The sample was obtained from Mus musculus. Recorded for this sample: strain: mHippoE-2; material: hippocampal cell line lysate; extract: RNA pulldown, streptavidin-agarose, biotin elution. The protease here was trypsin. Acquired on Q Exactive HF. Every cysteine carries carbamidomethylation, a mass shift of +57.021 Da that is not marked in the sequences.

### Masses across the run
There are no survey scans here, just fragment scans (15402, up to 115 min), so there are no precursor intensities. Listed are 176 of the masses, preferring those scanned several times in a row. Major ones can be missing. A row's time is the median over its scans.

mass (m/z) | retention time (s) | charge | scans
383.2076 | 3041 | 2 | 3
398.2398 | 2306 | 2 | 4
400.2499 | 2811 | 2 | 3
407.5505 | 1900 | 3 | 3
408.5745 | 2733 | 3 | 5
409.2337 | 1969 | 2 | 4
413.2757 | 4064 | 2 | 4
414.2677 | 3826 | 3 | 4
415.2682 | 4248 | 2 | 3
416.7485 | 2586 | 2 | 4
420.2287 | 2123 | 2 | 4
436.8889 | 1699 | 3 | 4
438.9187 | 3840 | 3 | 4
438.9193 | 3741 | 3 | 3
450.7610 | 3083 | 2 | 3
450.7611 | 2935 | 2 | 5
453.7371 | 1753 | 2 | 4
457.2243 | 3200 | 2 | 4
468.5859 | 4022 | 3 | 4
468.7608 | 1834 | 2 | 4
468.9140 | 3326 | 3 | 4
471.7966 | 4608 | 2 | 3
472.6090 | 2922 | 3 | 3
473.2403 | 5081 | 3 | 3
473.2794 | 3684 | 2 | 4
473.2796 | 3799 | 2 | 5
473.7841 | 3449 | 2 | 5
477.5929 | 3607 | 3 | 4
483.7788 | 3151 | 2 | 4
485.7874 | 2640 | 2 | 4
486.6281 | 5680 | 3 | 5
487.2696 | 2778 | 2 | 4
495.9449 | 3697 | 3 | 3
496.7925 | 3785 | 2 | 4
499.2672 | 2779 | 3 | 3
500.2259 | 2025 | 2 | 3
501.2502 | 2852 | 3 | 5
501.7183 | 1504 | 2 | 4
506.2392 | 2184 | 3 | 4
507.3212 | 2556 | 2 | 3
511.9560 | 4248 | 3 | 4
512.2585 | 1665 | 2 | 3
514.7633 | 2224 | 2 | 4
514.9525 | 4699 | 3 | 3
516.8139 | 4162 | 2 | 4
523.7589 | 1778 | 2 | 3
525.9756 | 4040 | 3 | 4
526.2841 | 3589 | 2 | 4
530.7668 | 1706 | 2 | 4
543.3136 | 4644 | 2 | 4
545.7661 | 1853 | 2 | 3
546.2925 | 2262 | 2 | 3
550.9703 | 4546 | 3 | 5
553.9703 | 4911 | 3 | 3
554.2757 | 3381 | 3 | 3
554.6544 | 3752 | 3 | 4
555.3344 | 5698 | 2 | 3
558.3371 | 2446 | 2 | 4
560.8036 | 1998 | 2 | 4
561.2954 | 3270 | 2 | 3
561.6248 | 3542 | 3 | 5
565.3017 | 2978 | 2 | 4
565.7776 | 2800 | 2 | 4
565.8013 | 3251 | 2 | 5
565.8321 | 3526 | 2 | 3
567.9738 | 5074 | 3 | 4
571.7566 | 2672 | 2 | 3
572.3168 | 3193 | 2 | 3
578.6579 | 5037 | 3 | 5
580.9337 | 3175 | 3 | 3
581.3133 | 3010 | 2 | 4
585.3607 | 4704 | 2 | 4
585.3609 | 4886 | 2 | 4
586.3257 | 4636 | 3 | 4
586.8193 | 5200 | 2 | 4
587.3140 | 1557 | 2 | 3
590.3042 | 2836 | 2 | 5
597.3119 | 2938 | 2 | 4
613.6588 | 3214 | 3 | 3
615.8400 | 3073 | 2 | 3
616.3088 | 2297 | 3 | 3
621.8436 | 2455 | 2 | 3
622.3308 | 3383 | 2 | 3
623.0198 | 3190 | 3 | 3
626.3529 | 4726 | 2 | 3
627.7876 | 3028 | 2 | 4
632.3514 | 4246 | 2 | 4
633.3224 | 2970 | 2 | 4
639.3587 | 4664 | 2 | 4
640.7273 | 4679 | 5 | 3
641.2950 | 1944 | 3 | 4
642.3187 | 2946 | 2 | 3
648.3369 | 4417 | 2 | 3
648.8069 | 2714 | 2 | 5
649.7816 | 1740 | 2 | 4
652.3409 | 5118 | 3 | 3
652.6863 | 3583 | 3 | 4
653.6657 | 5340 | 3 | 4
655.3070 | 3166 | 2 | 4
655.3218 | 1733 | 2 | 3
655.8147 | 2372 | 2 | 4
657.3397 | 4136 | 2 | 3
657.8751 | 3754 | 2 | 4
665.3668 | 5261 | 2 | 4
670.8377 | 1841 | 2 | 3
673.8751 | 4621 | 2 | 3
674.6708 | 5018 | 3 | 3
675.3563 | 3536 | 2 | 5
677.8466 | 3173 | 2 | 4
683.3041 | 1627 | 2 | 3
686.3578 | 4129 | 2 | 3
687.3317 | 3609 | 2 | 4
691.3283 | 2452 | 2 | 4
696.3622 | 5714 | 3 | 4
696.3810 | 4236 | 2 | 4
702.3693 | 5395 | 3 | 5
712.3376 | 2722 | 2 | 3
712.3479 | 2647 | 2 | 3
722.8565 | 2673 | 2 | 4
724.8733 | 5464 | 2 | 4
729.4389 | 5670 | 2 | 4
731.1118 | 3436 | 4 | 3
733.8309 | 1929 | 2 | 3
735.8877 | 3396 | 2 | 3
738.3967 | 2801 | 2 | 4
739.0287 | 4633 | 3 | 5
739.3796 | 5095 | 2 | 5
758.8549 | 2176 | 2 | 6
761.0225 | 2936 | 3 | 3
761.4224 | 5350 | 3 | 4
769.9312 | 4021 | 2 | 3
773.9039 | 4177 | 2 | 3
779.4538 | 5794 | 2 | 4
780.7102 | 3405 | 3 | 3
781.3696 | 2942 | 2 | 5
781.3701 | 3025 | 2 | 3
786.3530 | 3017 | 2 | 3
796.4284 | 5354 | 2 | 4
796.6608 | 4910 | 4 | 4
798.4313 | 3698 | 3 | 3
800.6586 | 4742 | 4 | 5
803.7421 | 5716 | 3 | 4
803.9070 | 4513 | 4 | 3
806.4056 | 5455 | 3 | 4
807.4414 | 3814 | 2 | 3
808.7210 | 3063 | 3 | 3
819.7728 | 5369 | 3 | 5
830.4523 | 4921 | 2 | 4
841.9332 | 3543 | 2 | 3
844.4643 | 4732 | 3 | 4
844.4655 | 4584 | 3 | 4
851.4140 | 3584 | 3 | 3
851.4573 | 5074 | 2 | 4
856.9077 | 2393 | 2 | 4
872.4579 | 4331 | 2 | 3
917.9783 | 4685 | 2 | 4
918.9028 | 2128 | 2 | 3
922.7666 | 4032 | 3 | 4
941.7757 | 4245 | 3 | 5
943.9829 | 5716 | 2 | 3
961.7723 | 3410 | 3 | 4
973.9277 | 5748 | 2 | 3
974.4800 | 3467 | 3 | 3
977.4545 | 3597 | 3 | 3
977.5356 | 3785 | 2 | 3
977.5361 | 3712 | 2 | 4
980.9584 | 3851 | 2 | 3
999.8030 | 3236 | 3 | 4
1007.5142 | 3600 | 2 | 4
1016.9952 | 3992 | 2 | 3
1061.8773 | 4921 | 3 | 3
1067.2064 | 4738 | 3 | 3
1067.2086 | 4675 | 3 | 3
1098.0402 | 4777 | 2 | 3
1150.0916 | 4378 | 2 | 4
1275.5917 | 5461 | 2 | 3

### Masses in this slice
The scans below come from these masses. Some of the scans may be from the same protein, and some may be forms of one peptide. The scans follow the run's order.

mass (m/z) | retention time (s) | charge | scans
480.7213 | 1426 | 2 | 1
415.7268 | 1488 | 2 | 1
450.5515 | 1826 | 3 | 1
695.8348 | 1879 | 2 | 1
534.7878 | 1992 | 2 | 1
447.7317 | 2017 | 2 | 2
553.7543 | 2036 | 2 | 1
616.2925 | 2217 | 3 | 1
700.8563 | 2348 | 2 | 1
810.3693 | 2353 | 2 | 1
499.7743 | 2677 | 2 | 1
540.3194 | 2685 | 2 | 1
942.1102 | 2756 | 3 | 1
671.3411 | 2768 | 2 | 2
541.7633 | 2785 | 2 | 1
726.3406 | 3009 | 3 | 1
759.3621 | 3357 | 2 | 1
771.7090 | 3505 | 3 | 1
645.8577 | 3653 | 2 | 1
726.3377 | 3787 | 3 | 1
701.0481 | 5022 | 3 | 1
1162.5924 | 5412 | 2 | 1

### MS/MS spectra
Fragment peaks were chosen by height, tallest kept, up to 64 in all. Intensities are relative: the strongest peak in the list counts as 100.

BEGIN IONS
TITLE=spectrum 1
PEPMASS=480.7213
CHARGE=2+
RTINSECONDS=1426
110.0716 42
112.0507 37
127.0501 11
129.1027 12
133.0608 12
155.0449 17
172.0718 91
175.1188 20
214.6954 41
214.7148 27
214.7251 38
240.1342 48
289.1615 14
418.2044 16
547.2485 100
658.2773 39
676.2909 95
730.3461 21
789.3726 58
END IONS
What it could be:
1. GNLEEENR (0.99)
From: Girdin (Ccdc88a, Q5SNZ0)
Assigned peaks: y4+ 547.2485; y5+ 676.2909; b2+ 172.0718; y6+ 789.3726; y5-H2O+ 658.2773; y1+ 175.1188; b2-NH3+ 155.0449; y3+ 418.2044; y2+ 289.1615

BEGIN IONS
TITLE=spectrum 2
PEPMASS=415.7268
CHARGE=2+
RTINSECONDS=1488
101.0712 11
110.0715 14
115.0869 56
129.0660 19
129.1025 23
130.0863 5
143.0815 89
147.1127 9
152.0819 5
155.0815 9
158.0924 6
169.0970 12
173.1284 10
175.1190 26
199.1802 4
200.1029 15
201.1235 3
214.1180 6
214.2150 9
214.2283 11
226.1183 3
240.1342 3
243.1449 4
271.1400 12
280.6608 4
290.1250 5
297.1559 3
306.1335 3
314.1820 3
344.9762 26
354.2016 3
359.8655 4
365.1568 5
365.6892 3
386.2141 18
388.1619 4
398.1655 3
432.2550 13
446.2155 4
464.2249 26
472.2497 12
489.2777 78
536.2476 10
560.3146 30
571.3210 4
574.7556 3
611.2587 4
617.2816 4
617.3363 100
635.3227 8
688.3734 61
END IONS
What it could be:
1. AAAGAGGSLR (0.99)
From: Leucine zipper putative tumor suppressor 2 (Lzts2, Q91YU6)
Assigned peaks: y7+ 617.3363; b2+ 143.0815; y5+ 489.2777; y8+ 688.3734; a2+ 115.0869; y6+ 560.3146; y1+ 175.1190; internal AG 129.0660; internal AAG 200.1029; y4+ 432.2550; y5-NH3+ 472.2497; b4+ 271.1400; internal AG-CO 101.0712; internal SL-CO 173.1284; b3+ 214.1180; y1-NH3+ 158.0924; y6++ 280.6608; a4+ 243.1449; internal SL 201.1235

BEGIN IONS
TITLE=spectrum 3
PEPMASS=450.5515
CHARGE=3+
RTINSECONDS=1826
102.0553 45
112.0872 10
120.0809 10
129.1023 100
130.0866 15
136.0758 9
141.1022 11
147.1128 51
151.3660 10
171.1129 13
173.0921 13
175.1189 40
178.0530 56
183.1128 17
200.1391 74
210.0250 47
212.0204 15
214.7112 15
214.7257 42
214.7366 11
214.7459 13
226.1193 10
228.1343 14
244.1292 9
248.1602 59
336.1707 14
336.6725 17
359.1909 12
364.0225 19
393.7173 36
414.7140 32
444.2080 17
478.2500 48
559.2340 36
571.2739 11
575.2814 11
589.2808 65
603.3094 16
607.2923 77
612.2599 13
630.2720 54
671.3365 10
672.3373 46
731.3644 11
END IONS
What it could be:
1. DKEADALETETK (0.99)
From: Pleckstrin homology-like domain family B member 1 (Phldb1, Q6PDH0)
Assigned peaks: y1-H2O+ 129.1023; y5+ 607.2923; y5-H2O+ 589.2808; y2+ 248.1602; b6+ 630.2720; y1+ 147.1128; y4+ 478.2500; immonium E 102.0553; b5+ 559.2340; b4+ 444.2080; y1-NH3+ 130.0866; b6-H2O+ 612.2599; y3-H2O+ 359.1909; b2-H2O+ 226.1193; b2+ 244.1292

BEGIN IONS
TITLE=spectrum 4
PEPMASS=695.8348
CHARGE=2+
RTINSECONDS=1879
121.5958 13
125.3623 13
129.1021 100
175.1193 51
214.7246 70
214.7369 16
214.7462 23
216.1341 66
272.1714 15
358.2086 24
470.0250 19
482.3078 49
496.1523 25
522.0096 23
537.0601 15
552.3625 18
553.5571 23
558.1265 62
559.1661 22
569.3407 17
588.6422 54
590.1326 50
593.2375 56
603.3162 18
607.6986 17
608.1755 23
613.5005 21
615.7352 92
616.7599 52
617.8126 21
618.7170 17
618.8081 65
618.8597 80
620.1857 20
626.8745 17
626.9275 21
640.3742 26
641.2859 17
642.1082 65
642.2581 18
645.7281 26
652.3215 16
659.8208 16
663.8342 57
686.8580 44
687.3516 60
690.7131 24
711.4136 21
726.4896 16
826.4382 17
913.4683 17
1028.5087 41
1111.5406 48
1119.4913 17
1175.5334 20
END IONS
What it could be:
1. SKM(+15.99)DSDAASPLPR (0.99)
From: Pleckstrin homology-like domain family B member 1 (Phldb1, Q6PDH0)
Assigned peaks: b2+ 216.1341; p-CH4SO++ 663.8342; y1+ 175.1193; y4+ 482.3078; y11-CH4SO+ 1111.5406; y10+ 1028.5087; y6+ 640.3742; y7+ 711.4136; y11+ 1175.5334; y9+ 913.4683; y5+ 569.3407; y8+ 826.4382; b11+ 1119.4913; y12++ 652.3215; y2+ 272.1714

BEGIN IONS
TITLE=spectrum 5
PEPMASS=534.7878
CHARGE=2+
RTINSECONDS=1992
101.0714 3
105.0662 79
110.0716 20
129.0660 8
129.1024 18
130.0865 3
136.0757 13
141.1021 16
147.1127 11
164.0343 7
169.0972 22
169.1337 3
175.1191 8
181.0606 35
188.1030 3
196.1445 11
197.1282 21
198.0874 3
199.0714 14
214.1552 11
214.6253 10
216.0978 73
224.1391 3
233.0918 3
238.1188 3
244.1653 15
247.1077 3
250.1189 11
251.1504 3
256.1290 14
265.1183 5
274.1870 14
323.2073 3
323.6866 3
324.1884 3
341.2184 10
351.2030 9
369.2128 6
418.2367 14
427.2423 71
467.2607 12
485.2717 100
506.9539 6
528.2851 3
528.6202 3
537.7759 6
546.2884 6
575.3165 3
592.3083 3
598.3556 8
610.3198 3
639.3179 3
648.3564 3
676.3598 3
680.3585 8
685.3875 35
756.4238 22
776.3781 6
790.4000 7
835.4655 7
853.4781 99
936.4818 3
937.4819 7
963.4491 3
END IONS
What it could be:
1. SQPASIPGSPK (0.99)
From: Pleckstrin homology-like domain family B member 1 (Phldb1, Q6PDH0)
Assigned peaks: y5+ 485.2717; y9+ 853.4781; b2+ 216.0978; y9++ 427.2423; y7+ 685.3875; y8+ 756.4238; internal PA 169.0972; y1-H2O+ 129.1024; internal PA-CO 141.1021; y2+ 244.1653; y9-H2O++ 418.2367; internal PAS 256.1290; b2-NH3+ 199.0714; y5-H2O+ 467.2607; y1+ 147.1127; y6+ 598.3556; y9-H2O+ 835.4655; internal PASI 369.2128; a2+ 188.1030; internal PAS-H2O 238.1188; immonium Q 101.0714; b2-H2O+ 198.0874; y1-NH3+ 130.0865

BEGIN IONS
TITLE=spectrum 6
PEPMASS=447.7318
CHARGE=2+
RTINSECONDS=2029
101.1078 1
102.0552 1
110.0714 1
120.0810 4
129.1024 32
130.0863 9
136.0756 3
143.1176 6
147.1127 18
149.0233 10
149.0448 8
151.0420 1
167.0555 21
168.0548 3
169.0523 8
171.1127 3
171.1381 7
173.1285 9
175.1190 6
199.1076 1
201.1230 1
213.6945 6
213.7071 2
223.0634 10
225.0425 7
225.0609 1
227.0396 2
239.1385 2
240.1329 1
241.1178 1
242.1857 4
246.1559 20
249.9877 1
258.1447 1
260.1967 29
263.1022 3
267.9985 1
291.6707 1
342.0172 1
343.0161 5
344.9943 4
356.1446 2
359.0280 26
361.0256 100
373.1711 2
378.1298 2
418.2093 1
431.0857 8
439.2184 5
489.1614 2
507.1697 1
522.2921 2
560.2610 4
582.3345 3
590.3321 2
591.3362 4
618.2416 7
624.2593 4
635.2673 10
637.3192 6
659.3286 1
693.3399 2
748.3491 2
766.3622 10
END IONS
What it could be:
1. KEDFDLK (0.99)
From: Pleckstrin homology-like domain family B member 1 (Phldb1, Q6PDH0)
Assigned peaks: y1-H2O+ 129.1024; y2+ 260.1967; y1+ 147.1127; y6+ 766.3622; b5+ 635.2673; y1-NH3+ 130.0863; b5-NH3+ 618.2416; y5+ 637.3192; p-NH3++ 439.2184; immonium F 120.0810; y2-H2O+ 242.1857; b3+ 373.1711; b3-NH3+ 356.1446; b6+ 748.3491; y4+ 522.2921; internal DFD 378.1298; b2-NH3+ 241.1178; b2-H2O+ 240.1329; immonium E 102.0552; a1+ 101.1078; b2+ 258.1447; internal EDFD 507.1697

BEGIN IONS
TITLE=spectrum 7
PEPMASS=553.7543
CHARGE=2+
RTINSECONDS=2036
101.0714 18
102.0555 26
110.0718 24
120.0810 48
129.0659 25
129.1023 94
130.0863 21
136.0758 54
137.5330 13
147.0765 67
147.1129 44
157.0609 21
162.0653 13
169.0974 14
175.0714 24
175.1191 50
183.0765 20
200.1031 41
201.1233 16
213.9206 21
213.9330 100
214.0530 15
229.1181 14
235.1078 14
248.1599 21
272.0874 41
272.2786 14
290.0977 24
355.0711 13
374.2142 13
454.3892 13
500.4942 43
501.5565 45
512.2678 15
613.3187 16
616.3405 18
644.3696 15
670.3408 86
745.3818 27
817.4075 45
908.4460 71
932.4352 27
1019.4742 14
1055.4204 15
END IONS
What it could be:
1. SSDFGTTYTK (0.99)
From: VPS10 domain-containing receptor SorCS2 (Sorcs2, Q9EPR5)
Assigned peaks: y1-H2O+ 129.1023; y6+ 670.3408; a2+ 147.0765; immonium Y 136.0758; immonium F 120.0810; y7+ 817.4075; y1+ 147.1129; b3-H2O+ 272.0874; y8+ 932.4352; b3+ 290.0977; b2+ 175.0714; y1-NH3+ 130.0863; b2-H2O+ 157.0609; y2+ 248.1599; y5+ 613.3187; y4+ 512.2678; y9+ 1019.4742
Probably mixed in: AQYEEIAQR (2+), giving y1+ 175.1191; b2+ 200.1031; y3+ 374.2142; y5+ 616.3405; y6+ 745.3818; y7+ 908.4460

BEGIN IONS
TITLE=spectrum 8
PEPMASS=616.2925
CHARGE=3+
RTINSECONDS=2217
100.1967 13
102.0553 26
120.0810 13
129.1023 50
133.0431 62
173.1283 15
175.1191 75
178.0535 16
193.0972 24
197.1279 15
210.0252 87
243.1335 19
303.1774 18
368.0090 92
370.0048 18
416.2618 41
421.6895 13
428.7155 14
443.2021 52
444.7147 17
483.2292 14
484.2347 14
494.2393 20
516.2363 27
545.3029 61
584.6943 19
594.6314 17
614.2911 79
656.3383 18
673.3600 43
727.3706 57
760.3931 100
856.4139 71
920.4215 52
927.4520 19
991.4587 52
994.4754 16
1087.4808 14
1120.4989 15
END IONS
What it could be:
1. AREQELEACSQELQR (0.99)
From: Leucine zipper putative tumor suppressor 2 (Lzts2, Q91YU6)
Assigned peaks: y6+ 760.3931; b5+ 614.2911; y1+ 175.1191; b7+ 856.4139; immonium C(cam) 133.0431; y4+ 545.3029; b6+ 727.3706; y7+ 920.4215; y8+ 991.4587; y5+ 673.3600; y3+ 416.2618; immonium E 102.0553; b8+ 927.4520; internal EL 243.1335; y5-NH3+ 656.3383; y2+ 303.1774; y9+ 1120.4989; b9+ 1087.4808; b7++ 428.7155

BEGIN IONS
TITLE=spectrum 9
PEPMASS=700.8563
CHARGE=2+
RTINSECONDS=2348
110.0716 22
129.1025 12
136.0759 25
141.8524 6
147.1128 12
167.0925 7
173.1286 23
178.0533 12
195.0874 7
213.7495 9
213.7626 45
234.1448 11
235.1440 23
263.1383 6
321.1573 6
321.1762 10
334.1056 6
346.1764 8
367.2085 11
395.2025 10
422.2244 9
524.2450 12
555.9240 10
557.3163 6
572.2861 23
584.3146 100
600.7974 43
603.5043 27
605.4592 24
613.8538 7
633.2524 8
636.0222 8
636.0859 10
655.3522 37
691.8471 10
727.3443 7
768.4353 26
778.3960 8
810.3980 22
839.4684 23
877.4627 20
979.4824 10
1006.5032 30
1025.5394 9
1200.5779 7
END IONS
What it could be:
1. SLGHEVNELTSSK (0.99)
From: Girdin (Ccdc88a, Q5SNZ0)
Assigned peaks: y11++ 600.7974; y9+ 1006.5032; y10++ 572.2861; a2+ 173.1286; immonium H 110.0716; y8+ 877.4627; b5+ 524.2450; y1-H2O+ 129.1025; y1+ 147.1128; a4+ 367.2085; y2+ 234.1448; p-H2O++ 691.8471; b4+ 395.2025; y3+ 321.1762; b9+ 979.4824; y4+ 422.2244; y7+ 778.3960; y11+ 1200.5779

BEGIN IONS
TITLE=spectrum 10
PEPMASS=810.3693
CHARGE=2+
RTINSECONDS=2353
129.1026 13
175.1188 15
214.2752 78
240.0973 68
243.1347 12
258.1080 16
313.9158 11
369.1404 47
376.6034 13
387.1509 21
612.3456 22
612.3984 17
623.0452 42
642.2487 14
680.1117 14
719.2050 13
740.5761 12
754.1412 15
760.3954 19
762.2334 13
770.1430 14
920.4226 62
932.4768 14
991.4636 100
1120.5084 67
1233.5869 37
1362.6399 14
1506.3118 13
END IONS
Relative to scan 8, this peptide measures about 227.13 Da lighter. The peaks in common include that scan's y1+, y6+, y7+, y8+ and y9+. Moved by the same mass: scan 8's b5+ to 387.1509 (b3+ here).
What it could be:
1. EQELEACSQELQR (0.99)
From: Leucine zipper putative tumor suppressor 2 (Lzts2, Q91YU6)
Assigned peaks: y8+ 991.4636; b2-H2O+ 240.0973; y9+ 1120.5084; y7+ 920.4226; b3-H2O+ 369.1404; y10+ 1233.5869; b3+ 387.1509; y6+ 760.3954; b2+ 258.1080; y1+ 175.1188; y11+ 1362.6399; internal EL 243.1347

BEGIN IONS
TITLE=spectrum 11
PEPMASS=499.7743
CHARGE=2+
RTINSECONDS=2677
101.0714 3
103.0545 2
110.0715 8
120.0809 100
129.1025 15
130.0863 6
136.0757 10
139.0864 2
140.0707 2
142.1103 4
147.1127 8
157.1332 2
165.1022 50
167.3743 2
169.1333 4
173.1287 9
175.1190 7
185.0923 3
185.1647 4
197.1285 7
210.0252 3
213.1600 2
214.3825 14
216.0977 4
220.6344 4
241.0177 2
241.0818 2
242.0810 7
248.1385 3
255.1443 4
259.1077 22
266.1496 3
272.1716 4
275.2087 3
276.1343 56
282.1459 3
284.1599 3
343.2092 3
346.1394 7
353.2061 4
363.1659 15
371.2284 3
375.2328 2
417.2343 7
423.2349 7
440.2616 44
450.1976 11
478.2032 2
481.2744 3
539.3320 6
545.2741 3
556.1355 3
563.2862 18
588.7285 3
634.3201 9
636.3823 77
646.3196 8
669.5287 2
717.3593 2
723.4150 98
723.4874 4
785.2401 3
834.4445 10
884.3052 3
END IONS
What it could be:
1. FQSPVPAPR (0.99)
From: Pleckstrin homology-like domain family B member 1 (Phldb1, Q6PDH0)
Assigned peaks: immonium F 120.0809; y7+ 723.4150; y6+ 636.3823; b2+ 276.1343; y4+ 440.2616; b2-NH3+ 259.1077; b3+ 363.1659; y8-NH3+ 834.4445; internal PV 197.1285; y8-H2O++ 417.2343; y1+ 175.1190; y4-NH3+ 423.2349; b3-NH3+ 346.1394; y5+ 539.3320; y4++ 220.6344; y2+ 272.1716; internal QS 216.0977; y7-H2O++ 353.2061; internal PV-CO 169.1333; y2-NH3+ 255.1443; internal SPV 284.1599; internal PAP 266.1496; immonium Q 101.0714; y3+ 343.2092; a2+ 248.1385; internal SP 185.0923

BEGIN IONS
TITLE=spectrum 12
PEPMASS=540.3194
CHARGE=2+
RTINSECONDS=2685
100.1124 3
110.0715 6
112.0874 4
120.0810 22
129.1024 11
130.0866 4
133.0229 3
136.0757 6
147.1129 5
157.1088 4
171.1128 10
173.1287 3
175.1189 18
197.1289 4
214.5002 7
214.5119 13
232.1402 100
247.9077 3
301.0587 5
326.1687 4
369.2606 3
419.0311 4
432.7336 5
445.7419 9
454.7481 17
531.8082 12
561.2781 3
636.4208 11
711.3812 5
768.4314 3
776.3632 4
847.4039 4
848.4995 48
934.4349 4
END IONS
What it could be:
1. RVIPGLPDGR (0.90)
From: Multifunctional protein CAD (Cad, B2RQC6)
Assigned peaks: y2+ 232.1402; b8+ 848.4995; y1+ 175.1189; p-NH3++ 531.8082; b6+ 636.4208; internal GL 171.1128; y7+ 711.3812; immonium R-NH3 112.0874; y1-H2O+ 157.1088; internal LPD 326.1687; b3+ 369.2606

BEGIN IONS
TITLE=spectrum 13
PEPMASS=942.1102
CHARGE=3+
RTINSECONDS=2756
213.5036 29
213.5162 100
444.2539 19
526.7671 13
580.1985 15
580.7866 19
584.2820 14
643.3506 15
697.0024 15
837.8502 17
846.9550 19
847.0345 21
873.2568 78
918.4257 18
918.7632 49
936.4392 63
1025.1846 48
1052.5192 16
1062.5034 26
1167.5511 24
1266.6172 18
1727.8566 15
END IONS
What it could be:
1. APGPTYNPGSAESESLVN(+0.98)GNHTAQPATR (0.60)
From: Pleckstrin homology-like domain family B member 1 (Phldb1, Q6PDH0), if the peptide is right
Assigned peaks: p-NH3+++ 936.4392; y27+++ iso1 918.7632; y21++ 1062.5034; y11+ 1167.5511; y4+ 444.2539; y27+++ 918.4257; y12+ 1266.6172; y10+ 1052.5192; y6+ 643.3506; y11++ 584.2820; y10++ 526.7671

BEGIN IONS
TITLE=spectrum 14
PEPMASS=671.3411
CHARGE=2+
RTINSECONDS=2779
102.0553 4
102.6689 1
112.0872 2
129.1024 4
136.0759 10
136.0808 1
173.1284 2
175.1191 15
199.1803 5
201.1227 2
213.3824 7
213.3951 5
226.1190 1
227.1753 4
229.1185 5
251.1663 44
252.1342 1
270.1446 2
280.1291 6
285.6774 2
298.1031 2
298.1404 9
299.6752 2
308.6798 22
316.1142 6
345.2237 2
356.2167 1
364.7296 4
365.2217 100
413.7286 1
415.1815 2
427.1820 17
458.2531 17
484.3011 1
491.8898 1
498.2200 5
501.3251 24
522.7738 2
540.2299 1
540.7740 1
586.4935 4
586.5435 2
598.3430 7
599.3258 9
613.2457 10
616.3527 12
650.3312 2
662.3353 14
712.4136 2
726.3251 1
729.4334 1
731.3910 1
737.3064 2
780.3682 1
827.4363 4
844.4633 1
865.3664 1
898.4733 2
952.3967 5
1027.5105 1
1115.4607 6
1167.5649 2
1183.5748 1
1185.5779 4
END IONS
What it could be: unknown

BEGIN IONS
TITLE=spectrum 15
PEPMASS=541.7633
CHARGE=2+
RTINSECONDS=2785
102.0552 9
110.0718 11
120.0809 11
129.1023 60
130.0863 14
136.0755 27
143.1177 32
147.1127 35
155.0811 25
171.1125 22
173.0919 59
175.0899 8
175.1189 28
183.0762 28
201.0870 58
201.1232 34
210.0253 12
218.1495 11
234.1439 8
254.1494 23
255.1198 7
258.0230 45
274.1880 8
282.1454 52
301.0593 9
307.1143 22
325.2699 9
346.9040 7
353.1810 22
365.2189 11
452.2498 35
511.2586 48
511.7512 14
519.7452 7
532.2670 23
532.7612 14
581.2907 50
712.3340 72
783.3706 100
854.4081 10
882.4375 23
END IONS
What it could be:
1. EAVAMESFAK (0.99)
From: T-complex protein 1 subunit beta (Cct2, P80314)
Assigned peaks: y7+ 783.3706; y6+ 712.3340; y1-H2O+ 129.1023; a2+ 173.0919; b2+ 201.0870; b3-H2O+ 282.1454; y5+ 581.2907; y4+ 452.2498; y1+ 147.1127; y2-NH3+ 201.1232; internal AV-CO 143.1177; b2-H2O+ 183.0762; y8+ 882.4375; b4-H2O+ 353.1810; internal AV 171.1125; p-H2O++ 532.7612; y1-NH3+ 130.0863; y2+ 218.1495; y3+ 365.2189; immonium F 120.0809; a1+ 102.0552

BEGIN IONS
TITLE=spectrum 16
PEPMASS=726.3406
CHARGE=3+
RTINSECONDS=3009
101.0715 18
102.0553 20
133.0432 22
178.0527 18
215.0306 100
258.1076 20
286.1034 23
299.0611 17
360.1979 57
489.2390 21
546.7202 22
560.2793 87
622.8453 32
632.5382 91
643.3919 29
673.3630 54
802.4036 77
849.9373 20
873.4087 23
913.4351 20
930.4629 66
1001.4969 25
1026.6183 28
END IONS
What it could be:
1. QPTVTSVCSESAQELAEGQR (0.90)
From: PDZ and LIM domain protein 5 (Pdlim5, Q8CI51)
Assigned peaks: y5+ 560.2793; y7+ 802.4036; y8+ 930.4629; y3+ 360.1979; y6+ 673.3630; y9+ 1001.4969; b8+ 873.4087; immonium C(cam) 133.0432; y4+ 489.2390; internal QE 258.1076; y8-NH3+ 913.4351; immonium E 102.0553; a1+ 101.0715

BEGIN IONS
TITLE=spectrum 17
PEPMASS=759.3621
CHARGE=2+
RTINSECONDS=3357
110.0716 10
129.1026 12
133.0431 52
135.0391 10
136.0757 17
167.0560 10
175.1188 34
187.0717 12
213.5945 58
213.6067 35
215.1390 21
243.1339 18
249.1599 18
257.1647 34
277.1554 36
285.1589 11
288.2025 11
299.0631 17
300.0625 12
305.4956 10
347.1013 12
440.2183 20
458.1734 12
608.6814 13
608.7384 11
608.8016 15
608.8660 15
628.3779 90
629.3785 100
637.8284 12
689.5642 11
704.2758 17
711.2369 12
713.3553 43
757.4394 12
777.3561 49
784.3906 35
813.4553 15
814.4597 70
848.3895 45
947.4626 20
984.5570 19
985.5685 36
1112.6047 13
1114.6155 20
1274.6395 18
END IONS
What it could be:
1. LYYMVAPSAEAM(+15.99)R (0.99)
From: Pleckstrin homology-like domain family B member 1 (Phldb1, Q6PDH0)
Assigned peaks: y7+ 777.3561; y8+ 848.3895; y7-CH4SO+ 713.3553; b2+ 277.1554; y8-CH4SO+ 784.3906; y1+ 175.1188; y9+ 947.4626; b3+ 440.2183; a2+ 249.1599; immonium Y 136.0757; internal YYM 458.1734

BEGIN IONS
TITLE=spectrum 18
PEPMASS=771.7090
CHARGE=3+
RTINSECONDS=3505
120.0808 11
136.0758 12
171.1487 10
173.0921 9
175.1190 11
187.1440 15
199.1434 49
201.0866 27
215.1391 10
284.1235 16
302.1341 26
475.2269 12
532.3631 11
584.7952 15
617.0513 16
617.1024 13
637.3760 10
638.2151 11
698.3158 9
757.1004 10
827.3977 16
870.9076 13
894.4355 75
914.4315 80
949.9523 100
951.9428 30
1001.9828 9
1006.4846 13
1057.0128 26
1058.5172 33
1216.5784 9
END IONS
What it could be: no reliable match

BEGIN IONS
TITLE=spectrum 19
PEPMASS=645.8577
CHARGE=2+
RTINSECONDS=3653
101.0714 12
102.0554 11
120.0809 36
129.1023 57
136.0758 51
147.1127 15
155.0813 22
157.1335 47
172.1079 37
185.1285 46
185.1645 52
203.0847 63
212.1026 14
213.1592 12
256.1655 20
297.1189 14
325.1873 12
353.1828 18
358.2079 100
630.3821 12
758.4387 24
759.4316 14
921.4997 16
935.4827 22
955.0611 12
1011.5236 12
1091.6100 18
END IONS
What it could be:
1. QAGLYSISLPNK (0.90)
From: Very-long-chain (3R)-3-hydroxyacyl-CoA dehydratase 2 (Hacd2, Q9D3B1)
Assigned peaks: y3+ 358.2079; y1-H2O+ 129.1023; immonium Y 136.0758; a2+ 172.1079; y7+ 758.4387; b4-NH3+ 353.1828; y10+ 1091.6100; y8+ 921.4997; y1+ 147.1127; a1+ 101.0714; internal LPN 325.1873

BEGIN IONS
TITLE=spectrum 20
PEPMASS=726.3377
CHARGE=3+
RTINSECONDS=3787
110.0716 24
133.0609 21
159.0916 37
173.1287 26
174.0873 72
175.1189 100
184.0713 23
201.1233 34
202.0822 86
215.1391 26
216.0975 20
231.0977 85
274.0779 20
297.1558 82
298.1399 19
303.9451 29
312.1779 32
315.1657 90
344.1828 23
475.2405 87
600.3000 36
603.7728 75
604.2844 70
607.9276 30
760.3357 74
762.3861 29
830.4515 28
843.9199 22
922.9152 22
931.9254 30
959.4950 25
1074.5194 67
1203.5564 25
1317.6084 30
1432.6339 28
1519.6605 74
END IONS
What it could be:
1. NSITEISDNEDELLEYHR (0.99)
From: Pleckstrin homology-like domain family B member 1 (Phldb1, Q6PDH0)
Assigned peaks: y1+ 175.1189; b3+ 315.1657; y3+ 475.2405; b2+ 202.0822; internal TE 231.0977; b3-H2O+ 297.1558; y12++ 760.3357; y12+ 1519.6605; a2+ 174.0873; y4+ 604.2844; y8+ 1074.5194; internal SI 201.1233; y2+ 312.1779; y10+ 1317.6084; y15++ 931.9254; y6+ 830.4515; y11+ 1432.6339; internal SI-CO 173.1287; internal IT 215.1391; y9+ 1203.5564; y7+ 959.4950; immonium H 110.0716; internal ITE 344.1828; b2-H2O+ 184.0713; y15-H2O++ 922.9152; b3-NH3+ 298.1399

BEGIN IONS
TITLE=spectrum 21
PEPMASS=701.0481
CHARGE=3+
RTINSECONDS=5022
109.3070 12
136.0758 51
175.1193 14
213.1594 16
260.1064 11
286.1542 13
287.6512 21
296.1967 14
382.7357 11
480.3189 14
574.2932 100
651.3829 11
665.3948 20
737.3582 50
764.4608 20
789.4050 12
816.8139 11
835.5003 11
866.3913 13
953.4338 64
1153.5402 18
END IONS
What it could be:
1. LGGQLPVVAISLSEYPSSGAR (0.90)
From: Pleckstrin homology-like domain family B member 1 (Phldb1, Q6PDH0)
Assigned peaks: y6+ 574.2932; y9+ 953.4338; immonium Y 136.0758; y7+ 737.3582; y6++ 287.6512; b7+ 665.3948; b8+ 764.4608; y11+ 1153.5402; internal PVVAI 480.3189; internal PVV 296.1967; y1+ 175.1193; y8+ 866.3913; y3-NH3+ 286.1542; b9+ 835.5003

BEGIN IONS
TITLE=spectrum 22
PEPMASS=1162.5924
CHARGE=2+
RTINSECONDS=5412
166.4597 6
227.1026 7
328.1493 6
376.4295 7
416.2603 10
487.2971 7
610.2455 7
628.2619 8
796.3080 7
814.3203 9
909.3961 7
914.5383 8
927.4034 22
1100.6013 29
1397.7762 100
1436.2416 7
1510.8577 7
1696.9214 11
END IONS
What it could be:
1. ADGGPETGELPSIGEATAALALAGR (0.90)
From: Pleckstrin homology-like domain family B member 1 (Phldb1, Q6PDH0)
Assigned peaks: y15+ 1397.7762; y12+ 1100.6013; b10+ 927.4034; y18+ 1696.9214; y4+ 416.2603; b9+ 814.3203; y10+ 914.5383; b7+ 628.2619; y5+ 487.2971; b10-H2O+ 909.3961; internal PE 227.1026; b9-H2O+ 796.3080; y16+ 1510.8577; b7-H2O+ 610.2455; internal PET 328.1493

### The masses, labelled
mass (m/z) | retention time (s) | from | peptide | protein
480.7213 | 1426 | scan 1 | GNLEEENR | Ccdc88a
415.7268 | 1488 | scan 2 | AAAGAGGSLR | Lzts2
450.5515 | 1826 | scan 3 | DKEADALETETK | Phldb1
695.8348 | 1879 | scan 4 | SKM(+15.99)DSDAASPLPR | Phldb1
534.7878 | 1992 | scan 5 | SQPASIPGSPK | Phldb1
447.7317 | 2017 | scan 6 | KEDFDLK | Phldb1
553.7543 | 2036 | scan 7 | SSDFGTTYTK | Sorcs2
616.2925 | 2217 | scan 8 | AREQELEACSQELQR | Lzts2
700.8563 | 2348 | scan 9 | SLGHEVNELTSSK | Ccdc88a
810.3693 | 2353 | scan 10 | EQELEACSQELQR | Lzts2
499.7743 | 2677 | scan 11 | FQSPVPAPR | Phldb1
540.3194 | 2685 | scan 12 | RVIPGLPDGR | Cad
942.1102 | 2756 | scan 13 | APGPTYNPGSAESESLVN(+0.98)GNHTAQPATR (uncertain) | Phldb1, if the peptide is right
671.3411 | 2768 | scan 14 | unassigned | -
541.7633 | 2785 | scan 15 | EAVAMESFAK | Cct2
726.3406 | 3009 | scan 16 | QPTVTSVCSESAQELAEGQR | Pdlim5
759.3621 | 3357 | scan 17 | LYYMVAPSAEAM(+15.99)R | Phldb1
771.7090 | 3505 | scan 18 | unassigned | -
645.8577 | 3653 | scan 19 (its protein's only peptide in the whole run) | QAGLYSISLPNK | Hacd2 (rests on one peptide)
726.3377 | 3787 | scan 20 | NSITEISDNEDELLEYHR | Phldb1
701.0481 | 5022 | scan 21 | LGGQLPVVAISLSEYPSSGAR | Phldb1
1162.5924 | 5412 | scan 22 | ADGGPETGELPSIGEATAALALAGR | Phldb1

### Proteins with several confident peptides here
- Scans 1 and 9: 2 peptides of Girdin (Ccdc88a, Q5SNZ0). These scans cover residues 449-461 and 1318-1325 of its 1873 residues.
- Scans 2, 8 and 10: 3 peptides of Leucine zipper putative tumor suppressor 2 (Lzts2, Q91YU6). These scans cover residues 503-517 and 565-574 of its 671 residues.
- Scans 3, 4, 5, 6, 11, 17, 20, 21 and 22: 9 peptides of Pleckstrin homology-like domain family B member 1 (Phldb1, Q6PDH0). These scans cover residues 353-393, 579-596, 629-653, 797-808, 968-980, 1235-1241 and 1341-1353 of its 1371 residues. Scan 13 may belong here too.